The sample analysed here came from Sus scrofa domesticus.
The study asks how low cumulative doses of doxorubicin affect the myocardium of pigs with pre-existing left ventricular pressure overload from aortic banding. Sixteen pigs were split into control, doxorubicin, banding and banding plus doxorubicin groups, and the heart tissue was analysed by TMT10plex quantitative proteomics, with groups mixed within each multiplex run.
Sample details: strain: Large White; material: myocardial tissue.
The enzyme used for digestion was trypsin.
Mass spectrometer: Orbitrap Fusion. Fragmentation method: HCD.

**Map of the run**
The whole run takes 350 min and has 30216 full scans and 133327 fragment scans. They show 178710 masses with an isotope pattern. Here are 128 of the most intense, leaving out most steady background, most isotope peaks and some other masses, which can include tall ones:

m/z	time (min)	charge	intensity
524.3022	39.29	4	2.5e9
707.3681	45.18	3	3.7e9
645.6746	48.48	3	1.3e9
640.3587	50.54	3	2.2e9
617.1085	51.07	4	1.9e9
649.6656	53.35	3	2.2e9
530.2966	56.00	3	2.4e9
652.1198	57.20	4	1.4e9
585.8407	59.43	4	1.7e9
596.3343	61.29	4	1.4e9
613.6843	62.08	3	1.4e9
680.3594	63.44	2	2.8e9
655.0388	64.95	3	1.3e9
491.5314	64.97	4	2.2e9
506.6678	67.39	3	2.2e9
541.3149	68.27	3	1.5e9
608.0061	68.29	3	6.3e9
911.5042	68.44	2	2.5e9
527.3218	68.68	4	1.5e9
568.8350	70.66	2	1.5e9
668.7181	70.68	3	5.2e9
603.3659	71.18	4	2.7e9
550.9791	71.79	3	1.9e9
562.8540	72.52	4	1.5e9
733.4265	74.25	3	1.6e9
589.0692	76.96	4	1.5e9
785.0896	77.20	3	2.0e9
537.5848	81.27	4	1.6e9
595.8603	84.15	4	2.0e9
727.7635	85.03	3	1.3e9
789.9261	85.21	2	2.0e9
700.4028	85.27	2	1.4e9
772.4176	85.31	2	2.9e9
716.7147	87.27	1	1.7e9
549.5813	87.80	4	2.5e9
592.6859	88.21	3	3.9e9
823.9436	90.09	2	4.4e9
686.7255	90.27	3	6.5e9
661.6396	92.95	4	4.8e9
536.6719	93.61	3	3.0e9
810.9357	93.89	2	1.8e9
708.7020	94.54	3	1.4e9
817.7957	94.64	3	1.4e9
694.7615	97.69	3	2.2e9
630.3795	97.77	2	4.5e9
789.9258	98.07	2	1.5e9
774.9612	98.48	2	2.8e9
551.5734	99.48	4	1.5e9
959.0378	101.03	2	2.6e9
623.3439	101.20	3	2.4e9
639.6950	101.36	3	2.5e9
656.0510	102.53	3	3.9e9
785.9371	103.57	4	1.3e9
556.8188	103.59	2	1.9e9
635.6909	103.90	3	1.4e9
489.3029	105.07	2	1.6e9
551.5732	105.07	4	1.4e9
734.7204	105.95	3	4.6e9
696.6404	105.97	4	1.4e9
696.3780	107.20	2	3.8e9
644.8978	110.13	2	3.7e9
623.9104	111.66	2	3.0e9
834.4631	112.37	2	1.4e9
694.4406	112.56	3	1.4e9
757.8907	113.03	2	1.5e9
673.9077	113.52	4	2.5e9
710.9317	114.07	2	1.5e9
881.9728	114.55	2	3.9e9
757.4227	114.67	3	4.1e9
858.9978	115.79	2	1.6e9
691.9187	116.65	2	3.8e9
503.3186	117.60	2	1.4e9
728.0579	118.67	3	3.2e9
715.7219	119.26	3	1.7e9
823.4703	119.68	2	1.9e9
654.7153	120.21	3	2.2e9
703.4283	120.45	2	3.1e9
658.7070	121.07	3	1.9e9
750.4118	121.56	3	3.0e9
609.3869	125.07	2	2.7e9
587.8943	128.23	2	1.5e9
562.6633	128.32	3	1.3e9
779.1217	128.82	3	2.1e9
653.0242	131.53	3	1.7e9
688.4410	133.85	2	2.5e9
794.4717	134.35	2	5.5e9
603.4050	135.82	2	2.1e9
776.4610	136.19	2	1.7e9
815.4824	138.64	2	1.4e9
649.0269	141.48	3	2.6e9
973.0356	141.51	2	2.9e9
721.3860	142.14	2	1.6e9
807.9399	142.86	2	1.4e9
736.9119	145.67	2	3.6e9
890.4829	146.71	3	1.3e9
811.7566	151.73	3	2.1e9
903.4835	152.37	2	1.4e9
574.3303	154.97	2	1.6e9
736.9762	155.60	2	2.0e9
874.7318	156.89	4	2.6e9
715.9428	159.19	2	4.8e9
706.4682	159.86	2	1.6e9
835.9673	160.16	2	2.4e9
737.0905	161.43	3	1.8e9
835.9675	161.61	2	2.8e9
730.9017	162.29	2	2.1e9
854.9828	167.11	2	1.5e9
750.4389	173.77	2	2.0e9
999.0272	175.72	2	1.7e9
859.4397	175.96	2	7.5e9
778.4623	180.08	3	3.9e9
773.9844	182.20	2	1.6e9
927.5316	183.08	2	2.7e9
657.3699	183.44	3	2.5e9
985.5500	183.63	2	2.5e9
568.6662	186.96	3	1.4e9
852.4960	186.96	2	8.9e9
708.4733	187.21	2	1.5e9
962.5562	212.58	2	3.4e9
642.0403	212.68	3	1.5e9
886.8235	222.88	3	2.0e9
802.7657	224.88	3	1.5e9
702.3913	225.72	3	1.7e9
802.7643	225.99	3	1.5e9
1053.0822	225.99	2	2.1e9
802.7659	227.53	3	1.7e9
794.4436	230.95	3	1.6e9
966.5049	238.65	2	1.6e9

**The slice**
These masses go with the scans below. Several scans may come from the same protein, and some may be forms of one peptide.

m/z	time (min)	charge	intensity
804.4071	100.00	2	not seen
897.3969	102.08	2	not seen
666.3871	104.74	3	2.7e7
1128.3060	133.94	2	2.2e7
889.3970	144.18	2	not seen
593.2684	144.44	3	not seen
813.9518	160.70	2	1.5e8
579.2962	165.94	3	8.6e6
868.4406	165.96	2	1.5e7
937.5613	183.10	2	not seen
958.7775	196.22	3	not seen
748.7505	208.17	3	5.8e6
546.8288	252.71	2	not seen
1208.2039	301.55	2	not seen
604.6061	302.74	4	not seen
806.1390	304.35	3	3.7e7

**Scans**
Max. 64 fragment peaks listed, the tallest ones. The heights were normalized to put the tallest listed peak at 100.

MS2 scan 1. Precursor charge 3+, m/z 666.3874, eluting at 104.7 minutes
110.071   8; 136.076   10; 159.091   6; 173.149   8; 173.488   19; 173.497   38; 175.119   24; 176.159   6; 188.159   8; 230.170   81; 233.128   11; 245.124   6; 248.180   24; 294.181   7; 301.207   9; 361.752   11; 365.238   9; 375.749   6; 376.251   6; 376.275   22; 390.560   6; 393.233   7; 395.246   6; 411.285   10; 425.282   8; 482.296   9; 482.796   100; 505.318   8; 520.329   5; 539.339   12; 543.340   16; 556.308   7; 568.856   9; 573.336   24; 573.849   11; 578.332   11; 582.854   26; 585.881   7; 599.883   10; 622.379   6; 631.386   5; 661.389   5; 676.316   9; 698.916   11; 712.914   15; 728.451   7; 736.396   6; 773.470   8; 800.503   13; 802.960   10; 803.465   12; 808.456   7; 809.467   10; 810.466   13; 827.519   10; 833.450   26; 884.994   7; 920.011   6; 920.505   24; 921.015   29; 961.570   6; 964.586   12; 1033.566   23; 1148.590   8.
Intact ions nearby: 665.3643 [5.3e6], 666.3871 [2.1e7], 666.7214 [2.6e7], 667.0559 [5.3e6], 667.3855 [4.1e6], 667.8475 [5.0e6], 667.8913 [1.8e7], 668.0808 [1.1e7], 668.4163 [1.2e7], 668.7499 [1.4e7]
Call: (+229.16)-YK(+229.16)VDLSPYPTISR (confident)
Source protein: maleylacetoacetate isomerase (GSTZ1, A0A8D1MYG3)
Peak annotations: 482.796 is b4^2, 230.170 is tag ion, 582.854 is b6^2, 833.450 is y7, 573.336 is y5, 175.119 is y1, 1033.566 is y9, 712.914 is b8^2, 539.339 is b5^2, 803.465 is y12^2 M+1, 964.586 is b4, 573.849 is b6-H2O^2, 802.960 is y12^2, 136.076 is imm. Y, 365.238 is a1, 425.282 is b3^2, 1148.590 is y10, 556.308 is y5-NH3, 393.233 is b1, 245.124 is y2-NH3, 736.396 is y6, 375.749 is b2^2, 622.379 is b7-H2O^2, 631.386 is b7^2

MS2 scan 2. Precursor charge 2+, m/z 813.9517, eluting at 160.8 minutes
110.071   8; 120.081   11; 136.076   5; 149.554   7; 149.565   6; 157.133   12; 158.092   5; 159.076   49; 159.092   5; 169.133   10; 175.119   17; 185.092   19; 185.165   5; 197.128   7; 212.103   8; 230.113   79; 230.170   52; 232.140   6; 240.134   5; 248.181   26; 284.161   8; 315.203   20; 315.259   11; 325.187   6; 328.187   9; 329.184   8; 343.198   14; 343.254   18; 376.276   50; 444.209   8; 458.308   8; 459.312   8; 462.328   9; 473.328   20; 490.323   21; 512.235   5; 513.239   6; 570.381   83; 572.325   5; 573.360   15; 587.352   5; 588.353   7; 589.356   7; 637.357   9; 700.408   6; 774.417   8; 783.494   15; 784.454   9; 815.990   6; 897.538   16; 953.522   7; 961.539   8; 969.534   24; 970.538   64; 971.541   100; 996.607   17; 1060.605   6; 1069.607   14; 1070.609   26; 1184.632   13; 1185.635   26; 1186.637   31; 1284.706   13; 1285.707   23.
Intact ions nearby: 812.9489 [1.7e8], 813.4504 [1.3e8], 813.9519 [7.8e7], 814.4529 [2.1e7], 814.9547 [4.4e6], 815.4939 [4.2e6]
Call: none found

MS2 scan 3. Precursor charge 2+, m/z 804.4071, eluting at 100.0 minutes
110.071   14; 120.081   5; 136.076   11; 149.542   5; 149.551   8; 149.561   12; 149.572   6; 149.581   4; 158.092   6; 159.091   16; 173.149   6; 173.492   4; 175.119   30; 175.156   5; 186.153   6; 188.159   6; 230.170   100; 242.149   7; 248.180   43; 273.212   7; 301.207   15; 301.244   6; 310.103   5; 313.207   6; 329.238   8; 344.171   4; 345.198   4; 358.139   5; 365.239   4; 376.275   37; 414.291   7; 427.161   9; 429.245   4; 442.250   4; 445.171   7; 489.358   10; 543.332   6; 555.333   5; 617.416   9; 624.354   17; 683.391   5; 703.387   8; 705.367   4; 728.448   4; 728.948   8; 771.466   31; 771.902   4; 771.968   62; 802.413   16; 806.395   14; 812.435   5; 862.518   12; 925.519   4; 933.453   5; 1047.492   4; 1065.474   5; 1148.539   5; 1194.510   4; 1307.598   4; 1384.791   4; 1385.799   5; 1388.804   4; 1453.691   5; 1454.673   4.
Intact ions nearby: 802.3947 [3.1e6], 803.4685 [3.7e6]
Call: (+229.16)-ALESGDMNTVWR (confident)
Source protein: Ras GTPase-activating-like protein IQGAP1 (ZNF774, A0A8D1QUC7)
Peak annotations: 230.170 is tag ion, 175.119 is y1, 802.413 is b6, 159.091 is imm. W, 301.207 is b1, 806.395 is y6, 414.291 is b2, 273.212 is a1, 543.332 is b3, 158.092 is y1-NH3, 1065.474 is y9, 933.453 is b7, 1148.539 is b9, 1047.492 is b8, 1307.598 is y11, 1194.510 is y10, 344.171 is y2-NH3

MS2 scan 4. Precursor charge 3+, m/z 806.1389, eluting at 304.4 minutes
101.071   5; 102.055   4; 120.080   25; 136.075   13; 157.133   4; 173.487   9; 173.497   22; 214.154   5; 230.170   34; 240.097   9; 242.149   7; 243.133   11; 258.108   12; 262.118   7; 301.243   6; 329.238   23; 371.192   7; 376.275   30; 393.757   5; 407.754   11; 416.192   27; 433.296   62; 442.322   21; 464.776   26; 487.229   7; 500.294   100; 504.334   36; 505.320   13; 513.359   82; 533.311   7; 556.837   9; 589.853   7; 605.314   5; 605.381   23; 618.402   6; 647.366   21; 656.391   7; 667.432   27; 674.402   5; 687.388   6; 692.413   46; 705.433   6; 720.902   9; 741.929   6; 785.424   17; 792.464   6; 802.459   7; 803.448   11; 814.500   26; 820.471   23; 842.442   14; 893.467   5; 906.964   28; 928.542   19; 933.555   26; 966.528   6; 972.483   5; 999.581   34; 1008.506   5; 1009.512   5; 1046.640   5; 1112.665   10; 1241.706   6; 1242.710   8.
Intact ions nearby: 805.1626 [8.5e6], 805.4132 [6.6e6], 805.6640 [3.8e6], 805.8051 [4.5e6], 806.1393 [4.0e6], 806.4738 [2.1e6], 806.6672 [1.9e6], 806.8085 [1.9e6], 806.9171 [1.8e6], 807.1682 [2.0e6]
Call: (+229.16)-VIAPGFNALEQILQSTAGK(+229.16) as its M+1 isotope (confident)
Source protein: maleylacetoacetate isomerase (GSTZ1, A0A8D1MYG3)
Peak annotations: 513.359 is b3, 433.296 is y2, 692.413 is y5, 504.334 is y3, 999.581 is b8, 230.170 is tag ion, 376.275 is y1, 667.432 is b5, 416.192 is int. PGFN, 933.555 is y7, 814.500 is b6, 120.080 is imm. F, 605.381 is y4, 329.238 is b1, 820.471 is y6, 442.322 is b2, 928.542 is b7, 258.108 is int. EQ, 803.448 is y6-NH3, 243.133 is int. LE, 1112.665 is b9, 240.097 is int. EQ-H2O, 1242.710 is b10 M+1, 802.459 is y6-H2O, 371.192 is int. LEQ, 487.229 is int. PGFNA, 242.149 is int. QI, 262.118 is int. FN, 301.243 is a1, 1241.706 is b10, 674.402 is y5-H2O, 1046.640 is y8, 214.154 is int. QI-CO, 101.071 is imm. Q, 102.055 is imm. E

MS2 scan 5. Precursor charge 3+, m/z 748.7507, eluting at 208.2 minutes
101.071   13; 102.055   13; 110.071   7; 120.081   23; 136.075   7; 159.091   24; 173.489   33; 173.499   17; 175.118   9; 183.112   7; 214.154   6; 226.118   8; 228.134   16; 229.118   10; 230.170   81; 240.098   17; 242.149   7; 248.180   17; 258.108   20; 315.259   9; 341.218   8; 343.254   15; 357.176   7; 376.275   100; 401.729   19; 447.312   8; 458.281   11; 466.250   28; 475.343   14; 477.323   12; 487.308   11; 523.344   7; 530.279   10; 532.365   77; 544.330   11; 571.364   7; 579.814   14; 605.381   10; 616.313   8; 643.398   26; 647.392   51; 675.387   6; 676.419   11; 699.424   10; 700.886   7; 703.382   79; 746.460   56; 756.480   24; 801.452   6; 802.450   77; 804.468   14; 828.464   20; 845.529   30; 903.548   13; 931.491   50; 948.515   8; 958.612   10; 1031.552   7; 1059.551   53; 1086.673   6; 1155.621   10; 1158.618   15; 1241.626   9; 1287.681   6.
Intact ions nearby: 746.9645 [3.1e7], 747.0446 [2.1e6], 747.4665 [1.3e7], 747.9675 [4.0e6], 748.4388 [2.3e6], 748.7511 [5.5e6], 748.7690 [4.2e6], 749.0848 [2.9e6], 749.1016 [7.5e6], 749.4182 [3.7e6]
Call: (+229.16)-LDLQEVNNWVQAQTK(+229.16) (confident)
Source protein: Serpin family F member 1 (A0A8D1K1R0)
Peak annotations: 376.275 is y1, 230.170 is tag ion, 159.091 is imm. W, 828.464 is b5, 343.254 is b1, 101.071 is imm. Q, 102.055 is imm. E, 903.548 is y6, 477.323 is y2, 676.419 is y4, 458.281 is b2, 699.424 is b4, 605.381 is y3, 1155.621 is b8, 315.259 is a1, 571.364 is b3, 357.176 is int. DLQ

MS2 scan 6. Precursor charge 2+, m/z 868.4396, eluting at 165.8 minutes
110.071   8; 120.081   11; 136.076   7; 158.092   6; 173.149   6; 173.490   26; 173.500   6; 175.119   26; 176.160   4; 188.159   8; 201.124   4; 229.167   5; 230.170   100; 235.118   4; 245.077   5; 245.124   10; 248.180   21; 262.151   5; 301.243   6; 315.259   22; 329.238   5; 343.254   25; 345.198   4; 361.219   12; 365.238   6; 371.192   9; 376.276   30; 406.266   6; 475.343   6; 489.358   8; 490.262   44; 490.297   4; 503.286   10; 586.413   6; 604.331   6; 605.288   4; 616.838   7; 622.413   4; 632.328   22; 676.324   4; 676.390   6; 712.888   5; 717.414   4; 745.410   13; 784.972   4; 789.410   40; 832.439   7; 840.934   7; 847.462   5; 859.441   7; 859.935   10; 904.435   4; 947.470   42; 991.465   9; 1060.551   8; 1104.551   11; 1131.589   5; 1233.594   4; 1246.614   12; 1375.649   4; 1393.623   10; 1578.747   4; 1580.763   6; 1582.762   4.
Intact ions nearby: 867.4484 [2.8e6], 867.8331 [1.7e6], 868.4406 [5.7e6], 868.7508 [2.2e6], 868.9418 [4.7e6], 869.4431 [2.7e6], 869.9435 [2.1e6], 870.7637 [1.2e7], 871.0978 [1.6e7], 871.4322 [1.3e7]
Call: (+229.16)-IC(+57.02)ELSDLADEVSR (confident)
Source protein: Mitochondrial antiviral-signaling protein (MAVS, A0A8D0UVT4)
Peak annotations: 230.170 is tag ion, 490.262 is y4, 947.470 is b6, 789.410 is y7, 175.119 is y1, 343.254 is b1, 632.328 is b3, 315.259 is a1, 745.410 is b4, 1246.614 is b9, 361.219 is y3, 1104.551 is y10, 859.935 is prec-H2O^2 M+1, 503.286 is b2, 1393.623 is y12, 245.124 is y2-NH3, 991.465 is y9, 1060.551 is b7, 859.441 is prec-H2O^2, 832.439 is b5, 604.331 is a3, 158.092 is y1-NH3, 1131.589 is b8, 262.151 is y2, 245.077 is int. DE, 201.124 is int. LS, 676.324 is y6, 1375.649 is b10, 605.288 is y5, 904.435 is y8, 717.414 is a4, 1233.594 is y11

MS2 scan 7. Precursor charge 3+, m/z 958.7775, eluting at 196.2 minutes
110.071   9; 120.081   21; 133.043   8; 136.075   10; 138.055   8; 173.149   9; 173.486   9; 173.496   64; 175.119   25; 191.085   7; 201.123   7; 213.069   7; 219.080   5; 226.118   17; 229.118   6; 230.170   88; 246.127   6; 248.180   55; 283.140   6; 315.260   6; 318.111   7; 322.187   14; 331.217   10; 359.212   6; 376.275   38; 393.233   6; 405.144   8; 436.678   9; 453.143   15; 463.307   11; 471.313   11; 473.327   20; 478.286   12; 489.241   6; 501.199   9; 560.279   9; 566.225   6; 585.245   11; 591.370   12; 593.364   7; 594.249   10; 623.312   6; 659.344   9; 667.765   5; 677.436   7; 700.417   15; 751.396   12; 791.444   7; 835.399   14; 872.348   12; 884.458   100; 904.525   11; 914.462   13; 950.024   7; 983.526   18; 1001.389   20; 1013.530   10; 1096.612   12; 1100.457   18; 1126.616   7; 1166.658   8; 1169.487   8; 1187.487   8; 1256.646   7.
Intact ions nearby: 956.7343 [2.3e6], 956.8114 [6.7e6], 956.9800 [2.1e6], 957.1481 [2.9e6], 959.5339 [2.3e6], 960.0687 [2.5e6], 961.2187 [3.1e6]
Call: (+229.16)-YC(+57.02)M(+15.99)GDEVSMADLC(+57.02)LVPQVANAER as its M+1 isotope (confident)
Source protein: maleylacetoacetate isomerase (GSTZ1, A0A8D1MYG3)
Peak annotations: 884.458 is y8, 230.170 is tag ion, 175.119 is y1, 1001.389 is b6, 1100.457 is b7, 983.526 is y9, 835.399 is y15-NH3^2, 1096.612 is y10, 872.348 is b5, 136.075 is imm. Y, 659.344 is y6, 560.279 is y5, 1187.487 is b8, 405.144 is int. SMAD, 1169.487 is b8-H2O, 133.043 is imm. C(cam), 1256.646 is y11, 318.111 is int. MAD, 489.241 is y4, 393.233 is b1

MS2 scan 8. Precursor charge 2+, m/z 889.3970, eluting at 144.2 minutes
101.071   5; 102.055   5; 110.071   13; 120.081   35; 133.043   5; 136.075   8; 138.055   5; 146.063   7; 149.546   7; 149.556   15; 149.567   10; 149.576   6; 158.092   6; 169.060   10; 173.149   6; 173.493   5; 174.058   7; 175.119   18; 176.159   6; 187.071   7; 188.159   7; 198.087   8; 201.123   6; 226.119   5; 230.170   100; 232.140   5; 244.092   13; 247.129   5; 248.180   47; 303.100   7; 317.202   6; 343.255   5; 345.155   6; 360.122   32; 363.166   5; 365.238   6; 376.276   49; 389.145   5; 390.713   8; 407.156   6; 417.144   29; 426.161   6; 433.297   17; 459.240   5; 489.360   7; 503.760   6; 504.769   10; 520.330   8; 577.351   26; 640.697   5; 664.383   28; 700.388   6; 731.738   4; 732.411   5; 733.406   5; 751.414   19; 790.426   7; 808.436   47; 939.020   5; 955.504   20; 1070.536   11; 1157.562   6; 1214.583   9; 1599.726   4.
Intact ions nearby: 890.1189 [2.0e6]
Call: (+42.01)-MEGGFGSDFGSSGSGK(+229.16) (confident)
Source protein: Mitochondrial import inner membrane translocase subunit (TIMM13, A0A4X1VSY2)
Peak annotations: 230.170 is tag ion, 376.276 is y1, 808.436 is y7, 120.081 is imm. F, 360.122 is b3, 417.144 is b4, 664.383 is y5, 577.351 is y4, 955.504 is y8, 751.414 is y6, 433.297 is y2, 244.092 is int. EGG, 1070.536 is y9, 169.060 is int. EG-H2O, 1214.583 is y11, 520.330 is y3, 303.100 is b2, 146.063 is a1, 174.058 is b1, 187.071 is int. EG, 790.426 is y7-H2O, 407.156 is int. FGSD, 1157.562 is y10, 733.406 is y6-H2O, 102.055 is imm. E

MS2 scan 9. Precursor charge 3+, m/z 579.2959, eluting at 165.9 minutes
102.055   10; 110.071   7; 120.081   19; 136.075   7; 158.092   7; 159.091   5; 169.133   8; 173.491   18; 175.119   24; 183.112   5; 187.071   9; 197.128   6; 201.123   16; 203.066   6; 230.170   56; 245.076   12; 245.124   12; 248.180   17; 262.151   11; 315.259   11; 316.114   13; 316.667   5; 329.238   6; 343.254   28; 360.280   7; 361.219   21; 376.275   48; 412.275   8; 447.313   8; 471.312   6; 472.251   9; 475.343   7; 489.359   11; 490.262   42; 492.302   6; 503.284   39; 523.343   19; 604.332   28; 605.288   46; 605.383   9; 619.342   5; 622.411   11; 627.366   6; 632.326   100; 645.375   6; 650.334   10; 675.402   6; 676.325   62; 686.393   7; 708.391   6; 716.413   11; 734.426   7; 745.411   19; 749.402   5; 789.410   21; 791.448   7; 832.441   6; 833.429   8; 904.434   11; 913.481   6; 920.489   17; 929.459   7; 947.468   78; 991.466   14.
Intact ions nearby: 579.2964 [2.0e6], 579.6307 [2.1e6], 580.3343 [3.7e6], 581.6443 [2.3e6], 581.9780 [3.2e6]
Same neutral mass as scan 6, at another charge and at about the same time. The peaks in common include that scan's y2, y3, y4, y5, y6, y7, y8 and y9.
Call: (+229.16)-IC(+57.02)ELSDLADEVSR (confident)
Source protein: Mitochondrial antiviral-signaling protein (MAVS, A0A8D0UVT4)
Peak annotations: 632.326 is b3, 947.468 is b6, 676.325 is y6, 230.170 is tag ion, 605.288 is y5, 490.262 is y4, 503.284 is b2, 343.254 is b1, 604.332 is a3, 175.119 is y1, 789.410 is y7, 361.219 is y3, 745.411 is b4, 201.123 is int. LS, 991.466 is y9, 316.114 is int. ADE, 245.124 is y2-NH3, 245.076 is int. DE, 904.434 is y8, 262.151 is y2, 315.259 is a1, 102.055 is imm. E, 472.251 is y4-H2O, 187.071 is int. AD, 158.092 is y1-NH3, 929.459 is b6-H2O, 832.441 is b5, 203.066 is int. SD, 183.112 is int. LS-H2O

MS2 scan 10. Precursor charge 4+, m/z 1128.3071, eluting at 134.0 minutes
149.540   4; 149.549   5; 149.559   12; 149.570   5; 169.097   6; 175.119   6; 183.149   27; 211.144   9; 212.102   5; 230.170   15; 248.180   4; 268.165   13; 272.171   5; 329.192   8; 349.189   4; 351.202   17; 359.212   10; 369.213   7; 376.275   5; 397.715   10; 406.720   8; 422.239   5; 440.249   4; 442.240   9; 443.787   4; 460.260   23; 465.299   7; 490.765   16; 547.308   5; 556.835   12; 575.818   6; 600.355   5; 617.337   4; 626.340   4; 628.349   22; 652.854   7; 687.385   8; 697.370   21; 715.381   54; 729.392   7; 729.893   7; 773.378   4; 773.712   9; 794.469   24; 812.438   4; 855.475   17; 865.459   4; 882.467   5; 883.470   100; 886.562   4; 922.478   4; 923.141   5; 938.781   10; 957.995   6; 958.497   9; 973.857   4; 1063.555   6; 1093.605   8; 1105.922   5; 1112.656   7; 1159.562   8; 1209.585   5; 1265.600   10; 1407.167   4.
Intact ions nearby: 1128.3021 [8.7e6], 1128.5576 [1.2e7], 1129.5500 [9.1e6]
Call: (+229.16)-ETPASPAPIGTAAGGTSPWPDSNSDRWDSEEPELSK(+229.16)PGR as its M+2 isotope (fairly confident)
Source protein: Mitochondrial antiviral-signaling protein (MAVS, A0A8D0UVT4)
Peak annotations: 883.470 is b7, 715.381 is b5, 183.149 is int. PI-CO, 460.260 is b2, 628.349 is b4, 697.370 is b5-H2O, 855.475 is a7, 230.170 is tag ion, 268.165 is int. PIG, 556.835 is y8^2, 1265.600 is y20^2, 359.212 is b1, 211.144 is int. PI, 958.497 is y14^2 M+1, 773.712 is y18^3 M+1, 329.192 is y3, 1159.562 is y18^2, 1093.605 is b9, 687.385 is a5, 369.213 is int. PIGT, 729.893 is y11^2 M+1, 729.392 is y11^2, 1112.656 is y8, 175.119 is y1, 957.995 is y14^2, 169.097 is int. PA, 600.355 is a4, 1407.167 is y22^2, 443.787 is y6^2, 812.438 is b6, 865.459 is b7-H2O, 773.378 is y18^3, 886.562 is y6, 440.249 is int. PIGTA

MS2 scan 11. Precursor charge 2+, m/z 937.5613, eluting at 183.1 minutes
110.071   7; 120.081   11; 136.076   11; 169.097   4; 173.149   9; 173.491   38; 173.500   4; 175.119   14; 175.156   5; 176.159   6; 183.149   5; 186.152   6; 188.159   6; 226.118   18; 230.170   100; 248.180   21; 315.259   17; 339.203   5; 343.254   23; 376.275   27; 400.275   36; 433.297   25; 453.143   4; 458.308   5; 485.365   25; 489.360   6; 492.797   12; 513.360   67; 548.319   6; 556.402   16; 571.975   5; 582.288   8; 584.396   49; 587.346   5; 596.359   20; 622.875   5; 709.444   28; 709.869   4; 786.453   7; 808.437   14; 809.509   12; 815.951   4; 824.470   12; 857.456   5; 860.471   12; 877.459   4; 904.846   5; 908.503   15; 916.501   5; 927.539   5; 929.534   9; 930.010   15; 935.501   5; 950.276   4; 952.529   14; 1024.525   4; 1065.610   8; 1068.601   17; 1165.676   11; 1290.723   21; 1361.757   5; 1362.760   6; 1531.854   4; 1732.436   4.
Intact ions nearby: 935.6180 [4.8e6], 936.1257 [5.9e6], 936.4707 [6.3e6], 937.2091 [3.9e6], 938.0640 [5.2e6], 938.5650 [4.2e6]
Call: (+229.16)-LGLAPQIQDLYGK(+229.16) (confident)
Source protein: Ras GTPase-activating-like protein IQGAP1 (ZNF774, A0A8D1QUC7)
Peak annotations: 230.170 is tag ion, 513.360 is b3, 584.396 is b4, 400.275 is b2, 709.444 is y4, 376.275 is y1, 433.297 is y2, 485.365 is a3, 343.254 is b1, 1290.723 is y9, 596.359 is y3, 226.118 is int. PQ, 315.259 is a1, 556.402 is a4, 952.529 is y6, 809.509 is b6, 824.470 is y5, 136.076 is imm. Y, 1165.676 is b9, 1065.610 is y7, 582.288 is int. PQIQD, 1362.760 is y10 M+1, 1361.757 is y10, 935.501 is y6-NH3, 339.203 is int. PQI, 1531.854 is y12, 169.097 is int. AP

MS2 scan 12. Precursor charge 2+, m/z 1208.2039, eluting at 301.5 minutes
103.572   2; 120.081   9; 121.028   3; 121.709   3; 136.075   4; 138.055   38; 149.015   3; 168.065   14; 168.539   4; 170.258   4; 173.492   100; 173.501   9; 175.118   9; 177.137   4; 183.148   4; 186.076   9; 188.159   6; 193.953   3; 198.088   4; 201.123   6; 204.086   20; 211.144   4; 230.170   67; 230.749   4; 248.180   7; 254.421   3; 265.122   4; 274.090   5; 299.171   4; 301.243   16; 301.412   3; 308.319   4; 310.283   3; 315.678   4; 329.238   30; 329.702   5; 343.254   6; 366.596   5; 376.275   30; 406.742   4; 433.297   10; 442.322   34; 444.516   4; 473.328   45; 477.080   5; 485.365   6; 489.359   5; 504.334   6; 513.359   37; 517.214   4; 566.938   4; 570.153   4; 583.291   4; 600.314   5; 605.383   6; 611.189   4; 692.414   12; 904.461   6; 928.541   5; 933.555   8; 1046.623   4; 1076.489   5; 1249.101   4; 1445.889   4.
Call: (+229.16)-VIAPGFNALEQILQSTAGK(+229.16) (confident)
Source protein: maleylacetoacetate isomerase (GSTZ1, A0A8D1MYG3)
Peak annotations: 230.170 is tag ion, 513.359 is b3, 442.322 is b2, 376.275 is y1, 329.238 is b1, 301.243 is a1, 692.414 is y5, 433.297 is y2, 120.081 is imm. F, 933.555 is y7, 605.383 is y4, 485.365 is a3, 504.334 is y3, 600.314 is int. PGFNAL, 928.541 is b7, 299.171 is int. NAL

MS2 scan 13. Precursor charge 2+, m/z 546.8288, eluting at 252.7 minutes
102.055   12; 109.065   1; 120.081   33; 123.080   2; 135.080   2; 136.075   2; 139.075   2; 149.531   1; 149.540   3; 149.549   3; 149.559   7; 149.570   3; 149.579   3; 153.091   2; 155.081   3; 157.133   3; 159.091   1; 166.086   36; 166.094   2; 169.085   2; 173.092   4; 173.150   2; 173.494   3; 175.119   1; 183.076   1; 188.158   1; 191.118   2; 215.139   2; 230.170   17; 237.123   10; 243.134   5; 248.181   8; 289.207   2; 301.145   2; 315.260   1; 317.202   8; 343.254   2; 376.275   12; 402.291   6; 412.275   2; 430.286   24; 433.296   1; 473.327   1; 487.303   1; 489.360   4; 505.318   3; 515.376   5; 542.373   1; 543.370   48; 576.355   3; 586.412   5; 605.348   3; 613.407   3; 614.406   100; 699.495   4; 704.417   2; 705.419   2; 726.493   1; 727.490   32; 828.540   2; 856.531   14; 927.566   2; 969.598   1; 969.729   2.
Call: (+229.16)-SLLALEAF (confident)
Source protein: maleylacetoacetate isomerase (GSTZ1, A0A8D1MYG3)
Peak annotations: 614.406 is b4, 543.370 is b3, 166.086 is y1, 120.081 is imm. F, 727.490 is b5, 430.286 is b2, 230.170 is tag ion, 856.531 is b6, 102.055 is imm. E, 237.123 is y2, 317.202 is b1, 402.291 is a2, 586.412 is a4, 515.376 is a3, 243.134 is int. LE, 699.495 is a5, 215.139 is int. LE-CO, 828.540 is a6, 289.207 is a1, 412.275 is b2-H2O, 927.566 is b7

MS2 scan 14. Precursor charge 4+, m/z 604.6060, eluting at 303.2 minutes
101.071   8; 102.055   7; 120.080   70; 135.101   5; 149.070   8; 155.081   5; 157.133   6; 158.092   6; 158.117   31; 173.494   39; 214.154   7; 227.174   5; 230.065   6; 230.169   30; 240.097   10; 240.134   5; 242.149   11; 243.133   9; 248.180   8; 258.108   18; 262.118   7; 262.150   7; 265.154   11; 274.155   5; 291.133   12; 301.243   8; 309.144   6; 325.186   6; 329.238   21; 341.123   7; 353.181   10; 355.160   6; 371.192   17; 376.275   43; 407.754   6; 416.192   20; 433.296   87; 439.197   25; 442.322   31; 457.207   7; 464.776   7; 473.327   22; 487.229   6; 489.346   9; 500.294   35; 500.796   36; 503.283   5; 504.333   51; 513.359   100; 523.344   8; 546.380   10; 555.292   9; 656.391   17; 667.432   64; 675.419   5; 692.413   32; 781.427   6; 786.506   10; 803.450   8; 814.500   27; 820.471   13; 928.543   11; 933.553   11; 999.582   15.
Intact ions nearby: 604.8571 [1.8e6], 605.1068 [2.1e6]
Same neutral mass as scan 12, in a different charge state, but 2 min later. Recurring here: scan 12's b2, b3, b7, y1, y2, y3, y5 and y7.
Call: (+229.16)-VIAPGFNALEQILQSTAGK(+229.16) (confident)
Source protein: maleylacetoacetate isomerase (GSTZ1, A0A8D1MYG3)
Peak annotations: 513.359 is b3, 433.296 is y2, 120.080 is imm. F, 667.432 is b5, 504.333 is y3, 376.275 is y1, 692.413 is y5, 442.322 is b2, 230.169 is tag ion, 814.500 is b6, 329.238 is b1, 416.192 is int. PGFN, 258.108 is int. EQ, 371.192 is int. LEQ, 999.582 is b8, 820.471 is y6, 928.543 is b7, 933.553 is y7, 242.149 is int. QI, 240.097 is int. EQ-H2O, 786.506 is a6, 353.181 is int. LEQ-H2O, 243.133 is int. LE, 301.243 is a1, 803.450 is y6-NH3, 101.071 is imm. Q, 262.118 is int. FN, 214.154 is int. QI-CO, 102.055 is imm. E, 487.229 is int. PGFNA, 155.081 is int. PG, 227.174 is int. IL

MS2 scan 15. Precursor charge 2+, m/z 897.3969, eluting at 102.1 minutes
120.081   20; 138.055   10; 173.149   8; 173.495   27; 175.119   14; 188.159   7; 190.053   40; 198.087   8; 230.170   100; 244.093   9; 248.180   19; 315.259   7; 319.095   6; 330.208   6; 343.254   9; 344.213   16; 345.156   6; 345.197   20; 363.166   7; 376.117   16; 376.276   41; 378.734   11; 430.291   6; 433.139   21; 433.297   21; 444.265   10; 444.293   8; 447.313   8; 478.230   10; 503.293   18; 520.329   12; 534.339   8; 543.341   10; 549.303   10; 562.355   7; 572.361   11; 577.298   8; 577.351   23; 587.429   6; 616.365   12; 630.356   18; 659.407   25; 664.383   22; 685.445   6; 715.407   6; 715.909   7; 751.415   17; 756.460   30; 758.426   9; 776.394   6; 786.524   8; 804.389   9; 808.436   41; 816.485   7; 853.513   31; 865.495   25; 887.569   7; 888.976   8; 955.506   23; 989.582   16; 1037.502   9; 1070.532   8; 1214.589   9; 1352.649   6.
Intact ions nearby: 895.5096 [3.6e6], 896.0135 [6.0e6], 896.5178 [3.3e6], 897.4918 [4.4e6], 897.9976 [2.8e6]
Relative to scan 8, this peptide measures about 16.00 Da heavier. Shared peaks include that scan's y3, y4, y5, y6, y7, y8, y9 and y11. Moved by the same mass: scan 8's b1 to 190.053, b2 to 319.095, b3 to 376.117, b4 to 433.139.
Call: (+42.01)-M(+15.99)EGGFGSDFGSSGSGK(+229.16) (confident)
Source protein: Mitochondrial import inner membrane translocase subunit (TIMM13, A0A4X1VSY2)
Peak annotations: 230.170 is tag ion, 808.436 is y7, 376.276 is y1, 190.053 is b1, 955.506 is y8, 577.351 is y4, 664.383 is y5, 433.297 is y2, 433.139 is b4, 120.081 is imm. F, 751.415 is y6, 376.117 is b3, 520.329 is y3, 244.093 is int. EGG, 1214.589 is y11, 1070.532 is y9, 319.095 is b2

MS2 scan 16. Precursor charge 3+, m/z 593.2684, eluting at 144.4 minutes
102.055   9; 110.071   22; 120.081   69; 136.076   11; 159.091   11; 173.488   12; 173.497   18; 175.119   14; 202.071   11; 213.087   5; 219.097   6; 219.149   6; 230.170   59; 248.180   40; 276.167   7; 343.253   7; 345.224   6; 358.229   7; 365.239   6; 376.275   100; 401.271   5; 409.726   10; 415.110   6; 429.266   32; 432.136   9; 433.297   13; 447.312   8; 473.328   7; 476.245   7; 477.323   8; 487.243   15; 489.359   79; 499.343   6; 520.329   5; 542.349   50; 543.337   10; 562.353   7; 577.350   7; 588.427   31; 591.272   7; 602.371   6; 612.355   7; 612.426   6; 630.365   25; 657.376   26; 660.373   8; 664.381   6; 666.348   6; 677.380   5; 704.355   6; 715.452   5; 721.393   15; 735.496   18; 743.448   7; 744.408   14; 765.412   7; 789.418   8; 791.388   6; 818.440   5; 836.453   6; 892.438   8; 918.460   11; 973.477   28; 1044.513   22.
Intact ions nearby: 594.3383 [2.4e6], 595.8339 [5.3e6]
Same neutral mass as scan 8, at another charge and at about the same time. Recurring here: that scan's y1, y2, y3, y4 and y5.
Call: (+42.01)-MEGGFGSDFGSSGSGK(+229.16) (fairly confident)
Source protein: Mitochondrial import inner membrane translocase subunit (TIMM13, A0A4X1VSY2)
Peak annotations: 376.275 is y1, 120.081 is imm. F, 230.170 is tag ion, 433.297 is y2, 102.055 is imm. E, 577.350 is y4, 664.381 is y5, 520.329 is y3

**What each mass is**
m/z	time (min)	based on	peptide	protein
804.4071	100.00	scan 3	(+229.16)-ALESGDMNTVWR	ZNF774
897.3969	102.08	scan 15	(+42.01)-M(+15.99)EGGFGSDFGSSGSGK(+229.16)	TIMM13
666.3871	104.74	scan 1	(+229.16)-YK(+229.16)VDLSPYPTISR	GSTZ1
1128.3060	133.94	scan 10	(+229.16)-ETPASPAPIGTAAGGTSPWPDSNSDRWDSEEPELSK(+229.16)PGR as its M+2 isotope	MAVS
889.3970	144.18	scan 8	(+42.01)-MEGGFGSDFGSSGSGK(+229.16)	TIMM13
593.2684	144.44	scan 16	(+42.01)-MEGGFGSDFGSSGSGK(+229.16)	TIMM13
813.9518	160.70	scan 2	not assigned	-
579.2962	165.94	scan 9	(+229.16)-IC(+57.02)ELSDLADEVSR	MAVS
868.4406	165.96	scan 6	(+229.16)-IC(+57.02)ELSDLADEVSR	MAVS
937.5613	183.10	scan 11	(+229.16)-LGLAPQIQDLYGK(+229.16)	ZNF774
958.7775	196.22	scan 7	(+229.16)-YC(+57.02)M(+15.99)GDEVSMADLC(+57.02)LVPQVANAER as its M+1 isotope	GSTZ1
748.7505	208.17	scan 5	(+229.16)-LDLQEVNNWVQAQTK(+229.16)	Serpin family F member 1 (A0A8D1K1R0)
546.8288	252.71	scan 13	(+229.16)-SLLALEAF	GSTZ1
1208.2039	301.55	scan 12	(+229.16)-VIAPGFNALEQILQSTAGK(+229.16)	GSTZ1
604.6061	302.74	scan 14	(+229.16)-VIAPGFNALEQILQSTAGK(+229.16)	GSTZ1
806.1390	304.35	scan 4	(+229.16)-VIAPGFNALEQILQSTAGK(+229.16) as its M+1 isotope	GSTZ1

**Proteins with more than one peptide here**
- Scans 1, 4, 7, 12, 13 and 14: 4 peptides of maleylacetoacetate isomerase (GSTZ1, A0A8D1MYG3). These scans cover residues 165-219 and 223-230 of its 247 residues.
- Scans 3 and 11: 2 peptides of Ras GTPase-activating-like protein IQGAP1 (ZNF774, A0A8D1QUC7). These scans cover residues 214-226 and 518-529 of its 1709 residues.
- Scans 6, 9 and 10: 2 peptides of Mitochondrial antiviral-signaling protein (MAVS, A0A8D0UVT4). These scans cover residues 78-90 and 374-412 of its 532 residues.